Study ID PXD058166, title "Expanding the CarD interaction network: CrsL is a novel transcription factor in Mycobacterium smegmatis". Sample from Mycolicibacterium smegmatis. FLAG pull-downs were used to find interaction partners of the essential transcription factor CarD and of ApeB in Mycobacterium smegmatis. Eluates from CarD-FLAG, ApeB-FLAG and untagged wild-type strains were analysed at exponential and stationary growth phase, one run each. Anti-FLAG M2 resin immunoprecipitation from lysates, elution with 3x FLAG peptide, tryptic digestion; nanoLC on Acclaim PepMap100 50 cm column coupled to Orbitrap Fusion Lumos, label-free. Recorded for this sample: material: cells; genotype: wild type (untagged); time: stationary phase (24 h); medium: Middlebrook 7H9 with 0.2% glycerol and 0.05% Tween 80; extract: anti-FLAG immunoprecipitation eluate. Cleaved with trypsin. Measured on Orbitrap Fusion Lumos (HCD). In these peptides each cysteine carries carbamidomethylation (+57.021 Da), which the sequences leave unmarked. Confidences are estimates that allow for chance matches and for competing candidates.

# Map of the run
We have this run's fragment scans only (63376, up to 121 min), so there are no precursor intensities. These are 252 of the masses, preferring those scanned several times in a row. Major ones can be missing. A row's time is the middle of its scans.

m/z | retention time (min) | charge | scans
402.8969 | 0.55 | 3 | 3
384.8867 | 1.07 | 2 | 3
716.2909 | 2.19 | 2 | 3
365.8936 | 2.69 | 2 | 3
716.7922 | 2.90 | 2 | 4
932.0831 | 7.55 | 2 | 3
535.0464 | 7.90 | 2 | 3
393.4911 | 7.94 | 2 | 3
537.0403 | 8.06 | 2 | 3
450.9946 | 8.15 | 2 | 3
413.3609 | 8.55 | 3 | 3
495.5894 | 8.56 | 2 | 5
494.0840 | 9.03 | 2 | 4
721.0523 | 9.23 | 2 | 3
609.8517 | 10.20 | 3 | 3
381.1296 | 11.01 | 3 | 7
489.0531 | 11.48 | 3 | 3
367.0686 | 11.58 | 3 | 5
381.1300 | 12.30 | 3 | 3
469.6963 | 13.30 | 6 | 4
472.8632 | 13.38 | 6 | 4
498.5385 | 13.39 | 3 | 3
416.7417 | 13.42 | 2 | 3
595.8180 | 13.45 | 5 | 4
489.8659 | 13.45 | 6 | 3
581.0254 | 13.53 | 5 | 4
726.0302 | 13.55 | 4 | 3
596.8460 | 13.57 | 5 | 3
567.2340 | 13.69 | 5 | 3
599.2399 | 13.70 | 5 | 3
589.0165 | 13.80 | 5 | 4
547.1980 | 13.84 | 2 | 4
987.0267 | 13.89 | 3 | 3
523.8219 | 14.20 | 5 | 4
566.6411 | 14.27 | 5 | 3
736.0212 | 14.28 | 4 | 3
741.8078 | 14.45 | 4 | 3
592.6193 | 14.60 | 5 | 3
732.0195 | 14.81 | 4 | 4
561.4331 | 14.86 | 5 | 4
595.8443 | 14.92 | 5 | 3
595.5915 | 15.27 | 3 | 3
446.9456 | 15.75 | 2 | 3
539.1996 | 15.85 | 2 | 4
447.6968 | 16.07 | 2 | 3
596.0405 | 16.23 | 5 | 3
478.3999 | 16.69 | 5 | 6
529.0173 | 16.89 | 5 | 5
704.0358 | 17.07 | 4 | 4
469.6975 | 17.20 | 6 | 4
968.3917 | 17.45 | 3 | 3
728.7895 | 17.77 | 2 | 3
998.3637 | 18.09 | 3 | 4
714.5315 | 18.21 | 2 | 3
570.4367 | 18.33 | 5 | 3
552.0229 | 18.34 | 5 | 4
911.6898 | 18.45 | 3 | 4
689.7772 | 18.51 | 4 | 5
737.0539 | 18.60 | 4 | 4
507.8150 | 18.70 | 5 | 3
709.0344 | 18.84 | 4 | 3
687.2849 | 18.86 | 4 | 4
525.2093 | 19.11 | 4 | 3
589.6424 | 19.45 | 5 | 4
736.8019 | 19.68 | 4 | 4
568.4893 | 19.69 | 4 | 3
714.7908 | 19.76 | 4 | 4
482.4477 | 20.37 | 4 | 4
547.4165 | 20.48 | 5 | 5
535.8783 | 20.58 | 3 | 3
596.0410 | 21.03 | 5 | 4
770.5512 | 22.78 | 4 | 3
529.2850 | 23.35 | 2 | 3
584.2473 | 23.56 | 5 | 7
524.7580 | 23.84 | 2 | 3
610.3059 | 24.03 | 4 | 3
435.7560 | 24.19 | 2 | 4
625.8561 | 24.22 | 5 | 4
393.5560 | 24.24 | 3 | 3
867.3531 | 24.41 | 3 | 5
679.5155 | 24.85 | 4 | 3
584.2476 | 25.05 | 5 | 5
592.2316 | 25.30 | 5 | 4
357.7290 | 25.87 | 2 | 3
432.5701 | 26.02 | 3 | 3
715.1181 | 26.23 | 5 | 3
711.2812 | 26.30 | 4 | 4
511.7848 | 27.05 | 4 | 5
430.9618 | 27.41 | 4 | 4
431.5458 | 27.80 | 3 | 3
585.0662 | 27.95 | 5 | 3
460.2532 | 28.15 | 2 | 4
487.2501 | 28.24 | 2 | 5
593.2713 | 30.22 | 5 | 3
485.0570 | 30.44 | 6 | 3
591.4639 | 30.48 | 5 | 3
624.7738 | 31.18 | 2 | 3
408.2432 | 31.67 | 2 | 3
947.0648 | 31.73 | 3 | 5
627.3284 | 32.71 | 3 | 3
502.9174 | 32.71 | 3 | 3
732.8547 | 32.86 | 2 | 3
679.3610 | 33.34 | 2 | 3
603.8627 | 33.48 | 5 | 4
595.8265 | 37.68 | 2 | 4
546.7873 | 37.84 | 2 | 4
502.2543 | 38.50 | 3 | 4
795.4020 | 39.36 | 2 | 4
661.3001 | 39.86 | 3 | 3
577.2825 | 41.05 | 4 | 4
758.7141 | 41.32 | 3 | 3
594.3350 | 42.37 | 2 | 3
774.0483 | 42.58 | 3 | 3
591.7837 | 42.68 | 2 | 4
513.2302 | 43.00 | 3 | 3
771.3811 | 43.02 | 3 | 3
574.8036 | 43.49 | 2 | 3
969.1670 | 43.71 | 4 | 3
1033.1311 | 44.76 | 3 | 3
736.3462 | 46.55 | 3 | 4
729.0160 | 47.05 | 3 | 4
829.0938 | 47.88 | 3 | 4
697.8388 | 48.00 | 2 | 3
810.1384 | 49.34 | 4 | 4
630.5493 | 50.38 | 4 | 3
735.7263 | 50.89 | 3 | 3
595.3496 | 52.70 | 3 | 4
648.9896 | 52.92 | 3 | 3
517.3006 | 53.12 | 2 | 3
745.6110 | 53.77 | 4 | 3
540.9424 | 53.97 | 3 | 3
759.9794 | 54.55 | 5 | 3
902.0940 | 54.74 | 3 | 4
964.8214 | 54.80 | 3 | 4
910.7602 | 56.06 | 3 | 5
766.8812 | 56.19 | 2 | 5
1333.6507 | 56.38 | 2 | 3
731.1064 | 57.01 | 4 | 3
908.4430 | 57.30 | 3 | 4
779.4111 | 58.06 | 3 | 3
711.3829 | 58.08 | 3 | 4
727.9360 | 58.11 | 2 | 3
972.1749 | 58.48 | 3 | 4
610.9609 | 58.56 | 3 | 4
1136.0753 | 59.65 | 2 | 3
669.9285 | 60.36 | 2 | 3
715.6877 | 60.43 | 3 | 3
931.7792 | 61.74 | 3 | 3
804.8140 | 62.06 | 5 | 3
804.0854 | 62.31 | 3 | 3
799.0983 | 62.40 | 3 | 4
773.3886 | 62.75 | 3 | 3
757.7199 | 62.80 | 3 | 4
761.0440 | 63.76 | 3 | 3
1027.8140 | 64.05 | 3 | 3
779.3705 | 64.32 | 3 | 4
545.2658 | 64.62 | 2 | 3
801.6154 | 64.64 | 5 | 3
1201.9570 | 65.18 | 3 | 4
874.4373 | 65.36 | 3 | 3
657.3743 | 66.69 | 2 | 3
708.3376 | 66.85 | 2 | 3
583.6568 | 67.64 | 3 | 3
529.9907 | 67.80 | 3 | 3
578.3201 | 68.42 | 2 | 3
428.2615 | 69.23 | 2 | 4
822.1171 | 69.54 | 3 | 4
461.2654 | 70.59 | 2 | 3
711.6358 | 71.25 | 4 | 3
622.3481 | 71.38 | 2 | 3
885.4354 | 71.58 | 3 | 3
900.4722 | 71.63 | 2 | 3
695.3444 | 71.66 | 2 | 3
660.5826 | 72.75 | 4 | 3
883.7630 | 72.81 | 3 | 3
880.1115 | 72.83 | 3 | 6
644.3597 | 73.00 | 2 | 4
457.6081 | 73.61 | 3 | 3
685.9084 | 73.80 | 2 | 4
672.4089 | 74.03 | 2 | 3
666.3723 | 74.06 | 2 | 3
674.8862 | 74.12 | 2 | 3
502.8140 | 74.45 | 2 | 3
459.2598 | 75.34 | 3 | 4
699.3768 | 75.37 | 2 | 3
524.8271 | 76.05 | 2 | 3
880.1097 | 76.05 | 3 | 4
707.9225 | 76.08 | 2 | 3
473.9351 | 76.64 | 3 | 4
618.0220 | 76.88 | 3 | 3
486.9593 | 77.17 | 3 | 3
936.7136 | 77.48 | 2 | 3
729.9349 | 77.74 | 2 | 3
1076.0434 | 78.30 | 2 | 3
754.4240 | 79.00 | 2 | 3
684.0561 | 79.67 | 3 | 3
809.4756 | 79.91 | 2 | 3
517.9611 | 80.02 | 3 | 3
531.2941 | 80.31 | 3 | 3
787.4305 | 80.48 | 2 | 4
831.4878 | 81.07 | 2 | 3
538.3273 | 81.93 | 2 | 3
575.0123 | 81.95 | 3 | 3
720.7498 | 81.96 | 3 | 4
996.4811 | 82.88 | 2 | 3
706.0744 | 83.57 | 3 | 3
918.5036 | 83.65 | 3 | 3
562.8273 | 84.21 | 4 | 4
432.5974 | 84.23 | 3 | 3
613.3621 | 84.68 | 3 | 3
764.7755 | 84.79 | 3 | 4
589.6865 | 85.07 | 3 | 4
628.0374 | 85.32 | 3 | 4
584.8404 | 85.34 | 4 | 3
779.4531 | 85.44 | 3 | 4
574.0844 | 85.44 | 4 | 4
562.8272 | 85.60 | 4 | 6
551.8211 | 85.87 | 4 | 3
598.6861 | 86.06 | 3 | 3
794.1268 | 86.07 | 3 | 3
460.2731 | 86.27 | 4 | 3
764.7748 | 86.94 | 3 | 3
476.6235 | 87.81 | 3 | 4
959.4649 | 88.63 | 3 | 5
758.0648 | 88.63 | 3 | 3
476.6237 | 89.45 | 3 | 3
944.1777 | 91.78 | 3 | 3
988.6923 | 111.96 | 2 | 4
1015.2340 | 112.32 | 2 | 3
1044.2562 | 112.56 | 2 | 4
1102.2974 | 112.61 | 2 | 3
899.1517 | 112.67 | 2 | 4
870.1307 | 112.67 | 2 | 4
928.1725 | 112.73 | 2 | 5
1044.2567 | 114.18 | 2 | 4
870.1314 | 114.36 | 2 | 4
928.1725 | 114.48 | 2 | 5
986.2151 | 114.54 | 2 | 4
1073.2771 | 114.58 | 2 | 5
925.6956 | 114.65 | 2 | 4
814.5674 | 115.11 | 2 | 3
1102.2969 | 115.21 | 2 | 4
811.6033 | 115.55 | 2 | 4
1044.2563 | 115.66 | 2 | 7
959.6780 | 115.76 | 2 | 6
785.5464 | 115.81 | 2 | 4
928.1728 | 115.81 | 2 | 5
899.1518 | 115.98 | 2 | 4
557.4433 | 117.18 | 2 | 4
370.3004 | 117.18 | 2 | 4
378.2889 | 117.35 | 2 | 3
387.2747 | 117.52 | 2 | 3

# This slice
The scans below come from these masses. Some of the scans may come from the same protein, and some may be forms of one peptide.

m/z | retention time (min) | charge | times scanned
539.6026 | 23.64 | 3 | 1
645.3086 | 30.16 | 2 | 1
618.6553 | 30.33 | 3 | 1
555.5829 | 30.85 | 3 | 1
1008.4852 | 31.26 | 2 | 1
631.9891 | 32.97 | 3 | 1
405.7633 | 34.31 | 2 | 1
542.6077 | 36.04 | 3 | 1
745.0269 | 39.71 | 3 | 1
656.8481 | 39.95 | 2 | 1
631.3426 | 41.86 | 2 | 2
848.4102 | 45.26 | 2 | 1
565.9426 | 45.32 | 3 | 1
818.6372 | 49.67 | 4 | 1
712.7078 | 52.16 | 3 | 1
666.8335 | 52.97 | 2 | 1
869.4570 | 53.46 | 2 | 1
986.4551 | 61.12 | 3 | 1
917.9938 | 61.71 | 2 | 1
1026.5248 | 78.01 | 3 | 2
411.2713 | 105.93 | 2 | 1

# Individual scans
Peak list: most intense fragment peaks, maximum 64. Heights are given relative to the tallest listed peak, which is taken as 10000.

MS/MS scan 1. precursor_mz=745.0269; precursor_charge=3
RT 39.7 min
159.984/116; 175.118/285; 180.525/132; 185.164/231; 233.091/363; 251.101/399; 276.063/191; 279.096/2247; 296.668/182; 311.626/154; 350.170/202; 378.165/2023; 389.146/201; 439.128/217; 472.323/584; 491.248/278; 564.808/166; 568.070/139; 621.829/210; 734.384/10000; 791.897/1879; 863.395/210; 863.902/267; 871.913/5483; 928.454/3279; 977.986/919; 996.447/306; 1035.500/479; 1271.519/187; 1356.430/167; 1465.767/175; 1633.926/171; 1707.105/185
Putative peptide: YDVLCDPQNAEQGRDLLAR, probability 99%
Fragment ions: 734.384 (y13^2), 871.913 (y15^2), 928.454 (y16^2), 279.096 (b2), 378.165 (b3), 791.897 (y14^2), 977.986 (y17^2), 472.323 (y4), 1035.500 (y18^2), 251.101 (a2), 175.118 (y1), 491.248 (b4), 863.902 (y15-17^2 iso1), 863.395 (y15-17^2), 621.829 (y11^2), 350.170 (a3), 389.146 (int. LCD), 276.063 (int. CD), 564.808 (y10^2)

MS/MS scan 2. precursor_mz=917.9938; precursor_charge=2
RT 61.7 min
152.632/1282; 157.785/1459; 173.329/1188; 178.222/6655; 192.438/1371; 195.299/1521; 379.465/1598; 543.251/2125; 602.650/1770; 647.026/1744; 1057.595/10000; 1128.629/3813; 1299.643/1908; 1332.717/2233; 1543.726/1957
Putative peptide: GAFNLGFAPTVVAAATATR, probability 60%
Fragment ions: 1057.595 (y11), 1128.629 (y12), 1332.717 (y14), 543.251 (b6-17)

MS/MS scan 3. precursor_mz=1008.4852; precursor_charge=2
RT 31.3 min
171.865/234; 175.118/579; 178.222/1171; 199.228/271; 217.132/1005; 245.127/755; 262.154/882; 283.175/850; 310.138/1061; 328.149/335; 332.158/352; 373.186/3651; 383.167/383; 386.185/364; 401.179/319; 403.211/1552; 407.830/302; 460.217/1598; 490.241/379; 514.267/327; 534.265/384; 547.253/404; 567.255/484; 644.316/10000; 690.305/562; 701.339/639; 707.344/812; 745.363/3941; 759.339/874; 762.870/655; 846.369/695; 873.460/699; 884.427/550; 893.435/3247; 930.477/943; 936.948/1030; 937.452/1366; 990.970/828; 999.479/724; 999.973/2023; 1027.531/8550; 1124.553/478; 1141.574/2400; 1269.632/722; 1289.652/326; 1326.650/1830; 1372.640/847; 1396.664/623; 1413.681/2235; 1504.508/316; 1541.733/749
Putative peptide: (+42.01)-TSPFQSGQNPGKTPGSPMR, probability 99%
Fragment ions: 644.316 (y6), 1027.531 (y10), 745.363 (y7), 373.186 (int. PFQ), 893.435 (y17^2), 1141.574 (y11), 1413.681 (y14), 999.973 (parent-17^2), 1326.650 (y13), 460.217 (int. SPFQ), 403.211 (y3), 937.452 (y18^2 iso1), 310.138 (b3-18), 936.948 (y18^2), 217.132 (int. PF-28), 930.477 (y9), 283.175 (int. PGK), 1372.640 (b13), 707.344 (y14^2), 245.127 (int. PF), 1541.733 (y15), 999.479 (parent-18^2), 1269.632 (y12), 873.460 (y8), 1396.664 (y14-17), 175.118 (y1), 690.305 (b6), 884.427 (y17-18^2), 1124.553 (y11-17), 490.241 (y4), 386.185 (y3-17), 332.158 (int. SPF), 328.149 (b3), 514.267 (y10^2), 401.179 (int. QSGQ)

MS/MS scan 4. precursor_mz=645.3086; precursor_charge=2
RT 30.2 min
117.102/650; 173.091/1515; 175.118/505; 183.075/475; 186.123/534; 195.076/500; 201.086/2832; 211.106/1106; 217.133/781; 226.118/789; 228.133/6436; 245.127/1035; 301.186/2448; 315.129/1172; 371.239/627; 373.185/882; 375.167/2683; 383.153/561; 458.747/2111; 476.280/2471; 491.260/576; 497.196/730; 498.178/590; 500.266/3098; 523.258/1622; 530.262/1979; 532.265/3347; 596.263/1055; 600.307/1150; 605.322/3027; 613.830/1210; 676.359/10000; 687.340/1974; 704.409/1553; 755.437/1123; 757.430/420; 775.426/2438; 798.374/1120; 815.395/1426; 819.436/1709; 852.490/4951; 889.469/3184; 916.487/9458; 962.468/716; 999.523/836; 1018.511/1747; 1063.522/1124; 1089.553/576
Relative to scan 3, this peptide measures about 726.35 Da lighter. Shifted by that mass, divided by the ion's charge: scan 3's y10 to 301.186 (y3 here), y13 to 600.307 (y6 here), y14 to 687.340 (y7 here), y15 to 815.395 (y8 here), y17^2 to 530.262 (y10^2 here).
Putative peptide: (+42.01)-TSPFQSGQNPGK, probability 90%
Fragment ions: 301.186 (y3), 530.262 (y10^2), 687.340 (y7), 815.395 (y8), 600.307 (y6), 798.374 (y8-17), 962.468 (y9), 186.123 (y2-18)

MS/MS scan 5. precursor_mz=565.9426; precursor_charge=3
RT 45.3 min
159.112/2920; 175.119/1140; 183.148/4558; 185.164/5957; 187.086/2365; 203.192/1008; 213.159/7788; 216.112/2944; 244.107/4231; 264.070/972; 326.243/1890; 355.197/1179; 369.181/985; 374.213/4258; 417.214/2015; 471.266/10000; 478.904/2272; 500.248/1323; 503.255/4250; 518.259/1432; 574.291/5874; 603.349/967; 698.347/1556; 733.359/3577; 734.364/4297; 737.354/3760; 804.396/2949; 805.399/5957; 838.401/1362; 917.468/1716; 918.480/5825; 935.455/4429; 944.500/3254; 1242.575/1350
Putative peptide: GWPIGSYPTYAEAQR, probability 99%
Fragment ions: 574.291 (y5), 935.455 (y8), 374.213 (y3), 503.255 (y4), 244.107 (b2), 737.354 (y6), 216.112 (a2), 518.259 (int. PIGSY), 838.401 (y7), 1242.575 (y11), 355.197 (int. PIGS), 175.119 (y1), 369.181 (y6^2)
Probably co-isolated: VLLAFDPGAAR (2+, m/z 565.32): 213.159 (b2), 326.243 (b3), 471.266 (y5), 733.359 (y7), 804.396 (y8)

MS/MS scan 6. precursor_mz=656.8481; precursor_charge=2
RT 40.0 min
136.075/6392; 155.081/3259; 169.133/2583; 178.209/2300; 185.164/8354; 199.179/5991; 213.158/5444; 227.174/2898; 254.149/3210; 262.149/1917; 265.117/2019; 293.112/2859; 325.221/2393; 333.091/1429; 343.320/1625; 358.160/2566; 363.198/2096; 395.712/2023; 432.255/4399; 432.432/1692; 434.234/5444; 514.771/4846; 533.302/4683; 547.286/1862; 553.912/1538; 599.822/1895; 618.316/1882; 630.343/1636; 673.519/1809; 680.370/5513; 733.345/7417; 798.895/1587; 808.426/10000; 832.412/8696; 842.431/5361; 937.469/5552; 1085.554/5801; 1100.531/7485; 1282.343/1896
Putative peptide: VLYEQFVATSR, probability 99%
Fragment ions: 808.426 (y7), 185.164 (a2), 1100.531 (y9), 136.075 (imm Y), 937.469 (y8), 680.370 (y6), 213.158 (b2), 434.234 (y4), 533.302 (y5), 293.112 (int. YE), 363.198 (y3), 395.712 (y7-18^2), 265.117 (int. YE-28), 262.149 (y2)
Probably co-isolated: ILGPVVDADGISR (2+, m/z 656.37): 227.174 (b2), 432.255 (y4), 618.316 (y6), 733.345 (y7), 832.412 (y8), 1085.554 (y11)

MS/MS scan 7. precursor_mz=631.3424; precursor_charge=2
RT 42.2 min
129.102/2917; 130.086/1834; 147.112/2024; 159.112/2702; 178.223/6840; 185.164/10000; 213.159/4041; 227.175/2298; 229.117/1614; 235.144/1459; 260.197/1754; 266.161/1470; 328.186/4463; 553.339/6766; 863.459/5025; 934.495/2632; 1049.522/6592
Putative peptide: VLDAGGADGFVIK, probability 90%
Fragment ions: 185.164 (a2), 1049.522 (y11), 863.459 (y9), 328.186 (b3), 213.159 (b2), 129.102 (y1-18), 934.495 (y10), 147.112 (y1), 130.086 (y1-17), 260.197 (y2), 229.117 (int. LD)

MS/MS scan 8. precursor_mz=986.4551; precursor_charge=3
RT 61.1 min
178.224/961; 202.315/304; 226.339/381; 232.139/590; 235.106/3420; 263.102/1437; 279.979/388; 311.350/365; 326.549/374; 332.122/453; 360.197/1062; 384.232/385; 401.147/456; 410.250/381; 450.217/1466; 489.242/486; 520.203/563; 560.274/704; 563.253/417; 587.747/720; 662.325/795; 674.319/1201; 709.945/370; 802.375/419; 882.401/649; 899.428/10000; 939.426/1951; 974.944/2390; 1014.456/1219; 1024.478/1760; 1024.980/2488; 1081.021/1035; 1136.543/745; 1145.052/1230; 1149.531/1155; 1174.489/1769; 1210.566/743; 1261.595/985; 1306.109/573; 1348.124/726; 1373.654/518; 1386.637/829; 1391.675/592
Putative peptide: DFSSTMQLVAGRYDVLCDPQNAEQGR, probability 99%
Fragment ions: 899.428 (y8), 235.106 (a2), 1024.980 (y18^2 iso1), 974.944 (y17^2), 939.426 (y16^2), 1174.489 (y10), 1024.478 (y18^2), 450.217 (y8^2), 263.102 (b2), 1145.052 (y20^2), 1014.456 (y9), 674.319 (y6), 360.197 (y3), 1081.021 (y19^2), 1386.637 (y12), 1136.543 (y20-17^2), 1210.566 (y21^2), 1348.124 (y24^2), 587.747 (y10^2), 560.274 (y5), 882.401 (y8-17), 232.139 (y2), 520.203 (b5-18), 489.242 (y4), 332.122 (b3-18), 802.375 (y7), 384.232 (int. VAGR)

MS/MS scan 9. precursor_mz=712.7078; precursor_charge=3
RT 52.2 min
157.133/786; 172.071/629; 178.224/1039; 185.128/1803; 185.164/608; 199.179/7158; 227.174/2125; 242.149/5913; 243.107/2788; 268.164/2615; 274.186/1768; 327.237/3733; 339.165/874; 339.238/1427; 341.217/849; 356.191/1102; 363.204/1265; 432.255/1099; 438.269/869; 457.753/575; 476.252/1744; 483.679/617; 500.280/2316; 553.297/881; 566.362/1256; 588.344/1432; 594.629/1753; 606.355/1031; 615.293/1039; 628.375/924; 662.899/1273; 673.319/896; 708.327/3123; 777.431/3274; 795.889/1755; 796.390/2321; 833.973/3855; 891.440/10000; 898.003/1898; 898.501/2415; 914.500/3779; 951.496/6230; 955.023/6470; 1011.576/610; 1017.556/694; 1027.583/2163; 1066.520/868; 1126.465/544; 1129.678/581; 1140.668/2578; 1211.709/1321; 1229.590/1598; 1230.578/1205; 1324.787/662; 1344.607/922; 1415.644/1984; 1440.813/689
Putative peptide: LAGLPGLVADYDPEHGVAVSR, probability 99%
Fragment ions: 891.440 (y17^2), 951.496 (y9), 242.149 (b3), 708.327 (y13^2), 268.164 (int. GLP), 1415.644 (y13), 185.128 (b2), 476.252 (y9^2), 1229.590 (y11), 588.344 (y6), 363.204 (y7^2), 432.255 (y4), 615.293 (y11^2), 1344.607 (y12), 553.297 (int. PGLVAD), 438.269 (int. PGLVA), 1066.520 (y10), 157.133 (a2)
Probably co-isolated: LINGAINDLALITGQKPEVR (3+, m/z 712.41): 227.174 (b2), 274.186 (y2), 341.217 (b3), 500.280 (y4), 628.375 (y5), 914.500 (y8), 1027.583 (y9), 1140.668 (y10), 1211.709 (y11), 1324.787 (y12)

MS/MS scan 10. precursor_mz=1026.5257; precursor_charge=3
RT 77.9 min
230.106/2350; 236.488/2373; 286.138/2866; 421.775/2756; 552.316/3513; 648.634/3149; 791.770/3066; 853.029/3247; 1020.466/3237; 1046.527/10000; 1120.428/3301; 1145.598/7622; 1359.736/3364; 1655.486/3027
Putative peptide: AVDYLSDQQFPVQQVTIVGVDLMQVER, probability 60%
Fragment ions: 1046.527 (y9), 1145.598 (y10), 552.316 (int. PVQQV), 1359.736 (y12), 1020.466 (b9), 286.138 (b3)

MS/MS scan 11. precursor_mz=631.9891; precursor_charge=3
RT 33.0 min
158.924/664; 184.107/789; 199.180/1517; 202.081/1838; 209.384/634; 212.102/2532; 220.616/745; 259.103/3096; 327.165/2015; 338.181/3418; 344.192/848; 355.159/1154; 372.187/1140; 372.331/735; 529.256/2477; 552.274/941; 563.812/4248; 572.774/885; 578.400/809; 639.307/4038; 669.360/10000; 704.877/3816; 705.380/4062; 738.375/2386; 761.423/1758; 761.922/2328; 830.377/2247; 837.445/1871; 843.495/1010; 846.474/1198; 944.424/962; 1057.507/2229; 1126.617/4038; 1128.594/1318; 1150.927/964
Putative peptide: LICRDGDVQVVSVDYR, probability 90%
Fragment ions: 639.307 (y5), 338.181 (y2), 529.256 (b9^2), 738.375 (y6), 830.377 (b7), 1057.507 (b9), 837.445 (y7), 199.180 (a2), 552.274 (y4)

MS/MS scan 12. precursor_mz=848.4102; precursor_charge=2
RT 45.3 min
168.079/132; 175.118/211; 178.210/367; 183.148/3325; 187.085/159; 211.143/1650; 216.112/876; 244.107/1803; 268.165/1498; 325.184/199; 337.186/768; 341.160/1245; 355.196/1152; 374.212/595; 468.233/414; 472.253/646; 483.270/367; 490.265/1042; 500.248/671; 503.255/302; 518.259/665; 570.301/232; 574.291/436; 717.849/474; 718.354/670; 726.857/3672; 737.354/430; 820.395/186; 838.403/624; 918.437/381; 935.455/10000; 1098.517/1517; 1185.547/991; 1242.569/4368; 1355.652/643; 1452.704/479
The same neutral mass as scan 5, at another charge and at about the same time. Shared peaks include scan 5's y1, y3, y4, y5, y6, y7, y8 and y11.
Putative peptide: GWPIGSYPTYAEAQR, probability 99%
Fragment ions: 935.455 (y8), 1242.569 (y11), 726.857 (y13^2), 183.148 (int. PI-28), 244.107 (b2), 211.143 (int. PI), 1098.517 (y9), 268.165 (int. PIG), 341.160 (b3), 355.196 (int. PIGS), 1185.547 (y10), 216.112 (a2), 718.354 (y13-18^2 iso1), 518.259 (int. PIGSY), 1355.652 (y12), 838.403 (y7), 374.212 (y3), 1452.704 (y13), 717.849 (y13-18^2), 574.291 (y5), 737.354 (y6), 468.233 (y8^2), 503.255 (y4), 175.118 (y1), 820.395 (y7-18)

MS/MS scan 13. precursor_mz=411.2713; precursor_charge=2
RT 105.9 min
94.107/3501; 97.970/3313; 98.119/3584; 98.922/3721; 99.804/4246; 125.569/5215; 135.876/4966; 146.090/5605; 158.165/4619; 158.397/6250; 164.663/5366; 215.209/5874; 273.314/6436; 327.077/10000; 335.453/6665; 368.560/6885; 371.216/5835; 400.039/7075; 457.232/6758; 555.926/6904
Putative peptide: no reliable match

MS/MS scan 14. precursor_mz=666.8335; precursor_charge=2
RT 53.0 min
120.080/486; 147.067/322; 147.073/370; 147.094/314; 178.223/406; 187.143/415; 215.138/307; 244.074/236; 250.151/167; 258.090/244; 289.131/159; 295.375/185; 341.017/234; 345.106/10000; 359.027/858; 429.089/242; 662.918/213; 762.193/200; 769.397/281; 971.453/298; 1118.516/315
Putative peptide: TLFSDGYFLNR, probability 90%
Fragment ions: 120.080 (imm F), 187.143 (a2), 1118.516 (y9), 215.138 (b2), 971.453 (y8), 769.397 (y6)

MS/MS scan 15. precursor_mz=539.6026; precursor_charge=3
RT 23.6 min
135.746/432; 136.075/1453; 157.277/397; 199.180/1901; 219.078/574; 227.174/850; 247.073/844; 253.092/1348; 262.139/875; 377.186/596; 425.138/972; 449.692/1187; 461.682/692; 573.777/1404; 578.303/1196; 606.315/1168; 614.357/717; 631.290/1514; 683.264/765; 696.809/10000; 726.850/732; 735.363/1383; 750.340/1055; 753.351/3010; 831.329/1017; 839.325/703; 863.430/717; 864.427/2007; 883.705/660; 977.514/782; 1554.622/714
Putative peptide: FGSNPHIANTFQQR, probability 90%
Fragment ions: 864.427 (y7), 735.363 (y13^2), 578.303 (y4), 606.315 (y10^2), 977.514 (y8), 726.850 (y13-17^2), 377.186 (b7^2)

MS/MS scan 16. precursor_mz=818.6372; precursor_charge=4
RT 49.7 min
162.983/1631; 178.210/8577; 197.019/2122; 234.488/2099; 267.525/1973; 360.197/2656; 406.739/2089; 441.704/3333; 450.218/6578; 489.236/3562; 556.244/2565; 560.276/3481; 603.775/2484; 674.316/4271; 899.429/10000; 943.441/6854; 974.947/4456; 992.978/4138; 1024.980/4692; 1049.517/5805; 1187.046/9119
Against scan 8, this peptide measures about 314.18 Da heavier. The peaks in common include that scan's y3, y4, y5, y6, y8, y8^2 and y17^2.
Putative peptide: GTRDFSSTMQLVAGRYDVLCDPQNAEQGR, probability 90%
Fragment ions: 899.429 (y8), 1187.046 (b21^2), 943.441 (b17^2), 450.218 (y8^2), 1049.517 (b19^2), 974.947 (y17^2), 674.316 (y6), 992.978 (b18^2), 489.236 (y4), 560.276 (y5), 441.704 (y8-17^2), 360.197 (y3), 556.244 (b10^2), 603.775 (b11-18^2)

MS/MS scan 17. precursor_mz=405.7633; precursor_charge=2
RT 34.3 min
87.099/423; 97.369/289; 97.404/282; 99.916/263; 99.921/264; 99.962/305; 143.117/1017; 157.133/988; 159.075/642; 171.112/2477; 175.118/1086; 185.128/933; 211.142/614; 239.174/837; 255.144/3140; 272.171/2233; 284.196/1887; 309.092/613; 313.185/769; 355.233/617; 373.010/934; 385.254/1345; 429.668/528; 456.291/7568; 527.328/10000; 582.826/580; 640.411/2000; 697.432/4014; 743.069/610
Putative peptide: LGLAAIPR, probability 99%
Fragment ions: 527.328 (y5), 456.291 (y4), 697.432 (y7), 255.144 (y2-17), 171.112 (b2), 272.171 (y2), 640.411 (y6), 284.196 (b3), 385.254 (y3), 175.118 (y1), 143.117 (a2), 157.133 (int. LA-28), 185.128 (int. LA), 313.185 (int. GLAA), 355.233 (b4), 211.142 (int. IP)

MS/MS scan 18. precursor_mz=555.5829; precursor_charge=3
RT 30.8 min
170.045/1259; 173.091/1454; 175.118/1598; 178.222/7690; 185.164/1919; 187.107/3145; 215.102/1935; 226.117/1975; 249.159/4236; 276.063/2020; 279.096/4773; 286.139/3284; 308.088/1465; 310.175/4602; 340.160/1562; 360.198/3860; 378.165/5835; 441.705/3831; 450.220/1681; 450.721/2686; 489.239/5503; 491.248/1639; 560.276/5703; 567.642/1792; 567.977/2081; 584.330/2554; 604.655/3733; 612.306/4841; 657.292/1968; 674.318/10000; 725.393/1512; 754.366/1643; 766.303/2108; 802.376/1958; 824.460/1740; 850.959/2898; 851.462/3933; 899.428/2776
Against scan 1, the neutral mass is about 568.33 Da lighter. Recurring here: that scan's b2, b3, b4 and y1. Moved by the same mass, divided by the ion's charge: that scan's y13^2 to 450.220 (y8^2 here).
Putative peptide: YDVLCDPQNAEQGR, probability 99%
Fragment ions: 674.318 (y6), 378.165 (b3), 560.276 (y5), 489.239 (y4), 279.096 (b2), 360.198 (y3), 441.705 (y8-17^2), 187.107 (int. DV-28), 899.428 (y8), 766.303 (b6), 276.063 (int. CD), 226.117 (int. PQ), 657.292 (y6-17), 802.376 (y7), 215.102 (int. DV), 450.220 (y8^2), 491.248 (b4), 175.118 (y1), 340.160 (int. PQN)

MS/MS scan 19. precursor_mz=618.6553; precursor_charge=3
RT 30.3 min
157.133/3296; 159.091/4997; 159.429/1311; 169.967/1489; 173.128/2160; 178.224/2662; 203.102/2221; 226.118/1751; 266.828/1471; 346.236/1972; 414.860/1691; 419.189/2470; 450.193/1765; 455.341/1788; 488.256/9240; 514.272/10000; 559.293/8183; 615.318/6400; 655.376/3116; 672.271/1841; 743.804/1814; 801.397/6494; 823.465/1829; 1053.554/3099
Putative peptide: AIDKNIPATEWTPNQR, probability 90%
Fragment ions: 514.272 (y4), 801.397 (y6), 615.318 (y5), 159.091 (imm W), 157.133 (a2), 655.376 (b6), 1053.554 (b10), 823.465 (b8)

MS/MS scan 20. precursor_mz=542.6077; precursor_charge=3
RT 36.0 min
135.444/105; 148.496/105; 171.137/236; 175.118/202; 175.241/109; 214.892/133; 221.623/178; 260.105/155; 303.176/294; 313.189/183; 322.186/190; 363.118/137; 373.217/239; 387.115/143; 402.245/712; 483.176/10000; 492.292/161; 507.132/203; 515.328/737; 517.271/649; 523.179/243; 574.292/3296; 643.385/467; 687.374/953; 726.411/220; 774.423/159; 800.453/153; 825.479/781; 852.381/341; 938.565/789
Putative peptide: GTRDFSSTMQLVAGR, probability 90%
Fragment ions: 515.328 (y5), 402.245 (y4), 643.385 (y6), 852.381 (b8), 303.176 (y3), 175.118 (y1), 774.423 (y7)
Probably co-isolated: VKVLGEGAALLGGSPTR (3+, m/z 542.32): 373.217 (y3), 517.271 (y5), 574.292 (y6), 687.374 (y7), 825.479 (b9), 938.565 (b10)

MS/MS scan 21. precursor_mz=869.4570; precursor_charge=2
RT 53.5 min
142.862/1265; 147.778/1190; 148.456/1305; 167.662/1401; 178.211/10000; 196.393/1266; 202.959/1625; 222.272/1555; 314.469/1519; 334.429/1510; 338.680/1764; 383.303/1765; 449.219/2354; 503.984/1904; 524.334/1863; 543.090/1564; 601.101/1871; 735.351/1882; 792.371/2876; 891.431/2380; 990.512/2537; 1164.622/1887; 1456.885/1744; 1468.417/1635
Putative peptide: VTPGFFVVVGSTEAEAK, probability 90%
Fragment ions: 792.371 (y8), 990.512 (y10), 891.431 (y9), 735.351 (y7)

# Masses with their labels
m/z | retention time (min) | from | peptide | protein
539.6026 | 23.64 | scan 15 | FGSNPHIANTFQQR | Nitrilotriacetate monooxygenase component A (A0QZM9)
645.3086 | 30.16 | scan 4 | (+42.01)-TSPFQSGQNPGK | Transmembrane protein (I7GEP4)
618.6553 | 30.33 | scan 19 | AIDKNIPATEWTPNQR | Uncharacterized protein (A0R130)
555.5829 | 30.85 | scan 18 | YDVLCDPQNAEQGR | Transmembrane protein (I7GEP4)
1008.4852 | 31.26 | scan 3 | (+42.01)-TSPFQSGQNPGKTPGSPMR | Transmembrane protein (I7GEP4)
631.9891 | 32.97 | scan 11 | LICRDGDVQVVSVDYR | Lipase/esterase LipN (I7G6G5)
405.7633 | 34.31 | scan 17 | LGLAAIPR | Lipase/esterase LipN (I7G6G5)
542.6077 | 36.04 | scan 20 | GTRDFSSTMQLVAGR | Transmembrane protein (I7GEP4)
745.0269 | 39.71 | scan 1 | YDVLCDPQNAEQGRDLLAR | Transmembrane protein (I7GEP4)
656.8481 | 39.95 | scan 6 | VLYEQFVATSR | Uncharacterized protein (A0R130)
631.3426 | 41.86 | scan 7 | VLDAGGADGFVIK | Nitrilotriacetate monooxygenase component A (A0QZM9)
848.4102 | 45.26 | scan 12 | GWPIGSYPTYAEAQR | Transmembrane protein (I7GEP4)
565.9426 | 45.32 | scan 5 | GWPIGSYPTYAEAQR | Transmembrane protein (I7GEP4)
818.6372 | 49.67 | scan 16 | GTRDFSSTMQLVAGRYDVLCDPQNAEQGR | Transmembrane protein (I7GEP4)
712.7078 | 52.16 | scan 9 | LAGLPGLVADYDPEHGVAVSR | Lipase/esterase LipN (I7G6G5)
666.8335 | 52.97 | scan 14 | TLFSDGYFLNR | Lipase/esterase LipN (I7G6G5)
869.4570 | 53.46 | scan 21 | VTPGFFVVVGSTEAEAK | Nitrilotriacetate monooxygenase component A (A0QZM9)
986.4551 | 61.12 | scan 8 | DFSSTMQLVAGRYDVLCDPQNAEQGR | Transmembrane protein (I7GEP4)
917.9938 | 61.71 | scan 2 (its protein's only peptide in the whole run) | GAFNLGFAPTVVAAATATR (uncertain) | Isochorismatase hydrolase (A0R239), if the peptide is right (rests on one peptide)
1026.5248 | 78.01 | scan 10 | AVDYLSDQQFPVQQVTIVGVDLMQVER (uncertain) | Transmembrane protein (I7GEP4), if the peptide is right
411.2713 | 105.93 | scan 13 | not assigned | -

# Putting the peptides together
- Scans 1, 3, 4, 5, 8, 12, 16, 18 and 20: 8 peptides of Transmembrane protein (MSMEI_4935, I7GEP4). These scans cover residues 2-20, 29-43 and 134-167 of its 170 residues. Scan 10 may belong here too.
- Scans 6 and 19: 2 peptides of Uncharacterized protein (MSMEG_4599, A0R130). These scans cover residues 123-133 and 225-240 of its 316 residues.
- Scans 7, 15 and 21: 3 peptides of Nitrilotriacetate monooxygenase component A (MSMEG_4085, A0QZM9). These scans cover residues 235-251, 350-362 and 400-413 of its 427 residues.
- Scans 9, 11, 14 and 17: 4 peptides of Lipase/esterase LipN (MSMEI_2348, I7G6G5). These scans cover residues 37-44, 79-99, 168-183 and 263-273 of its 378 residues.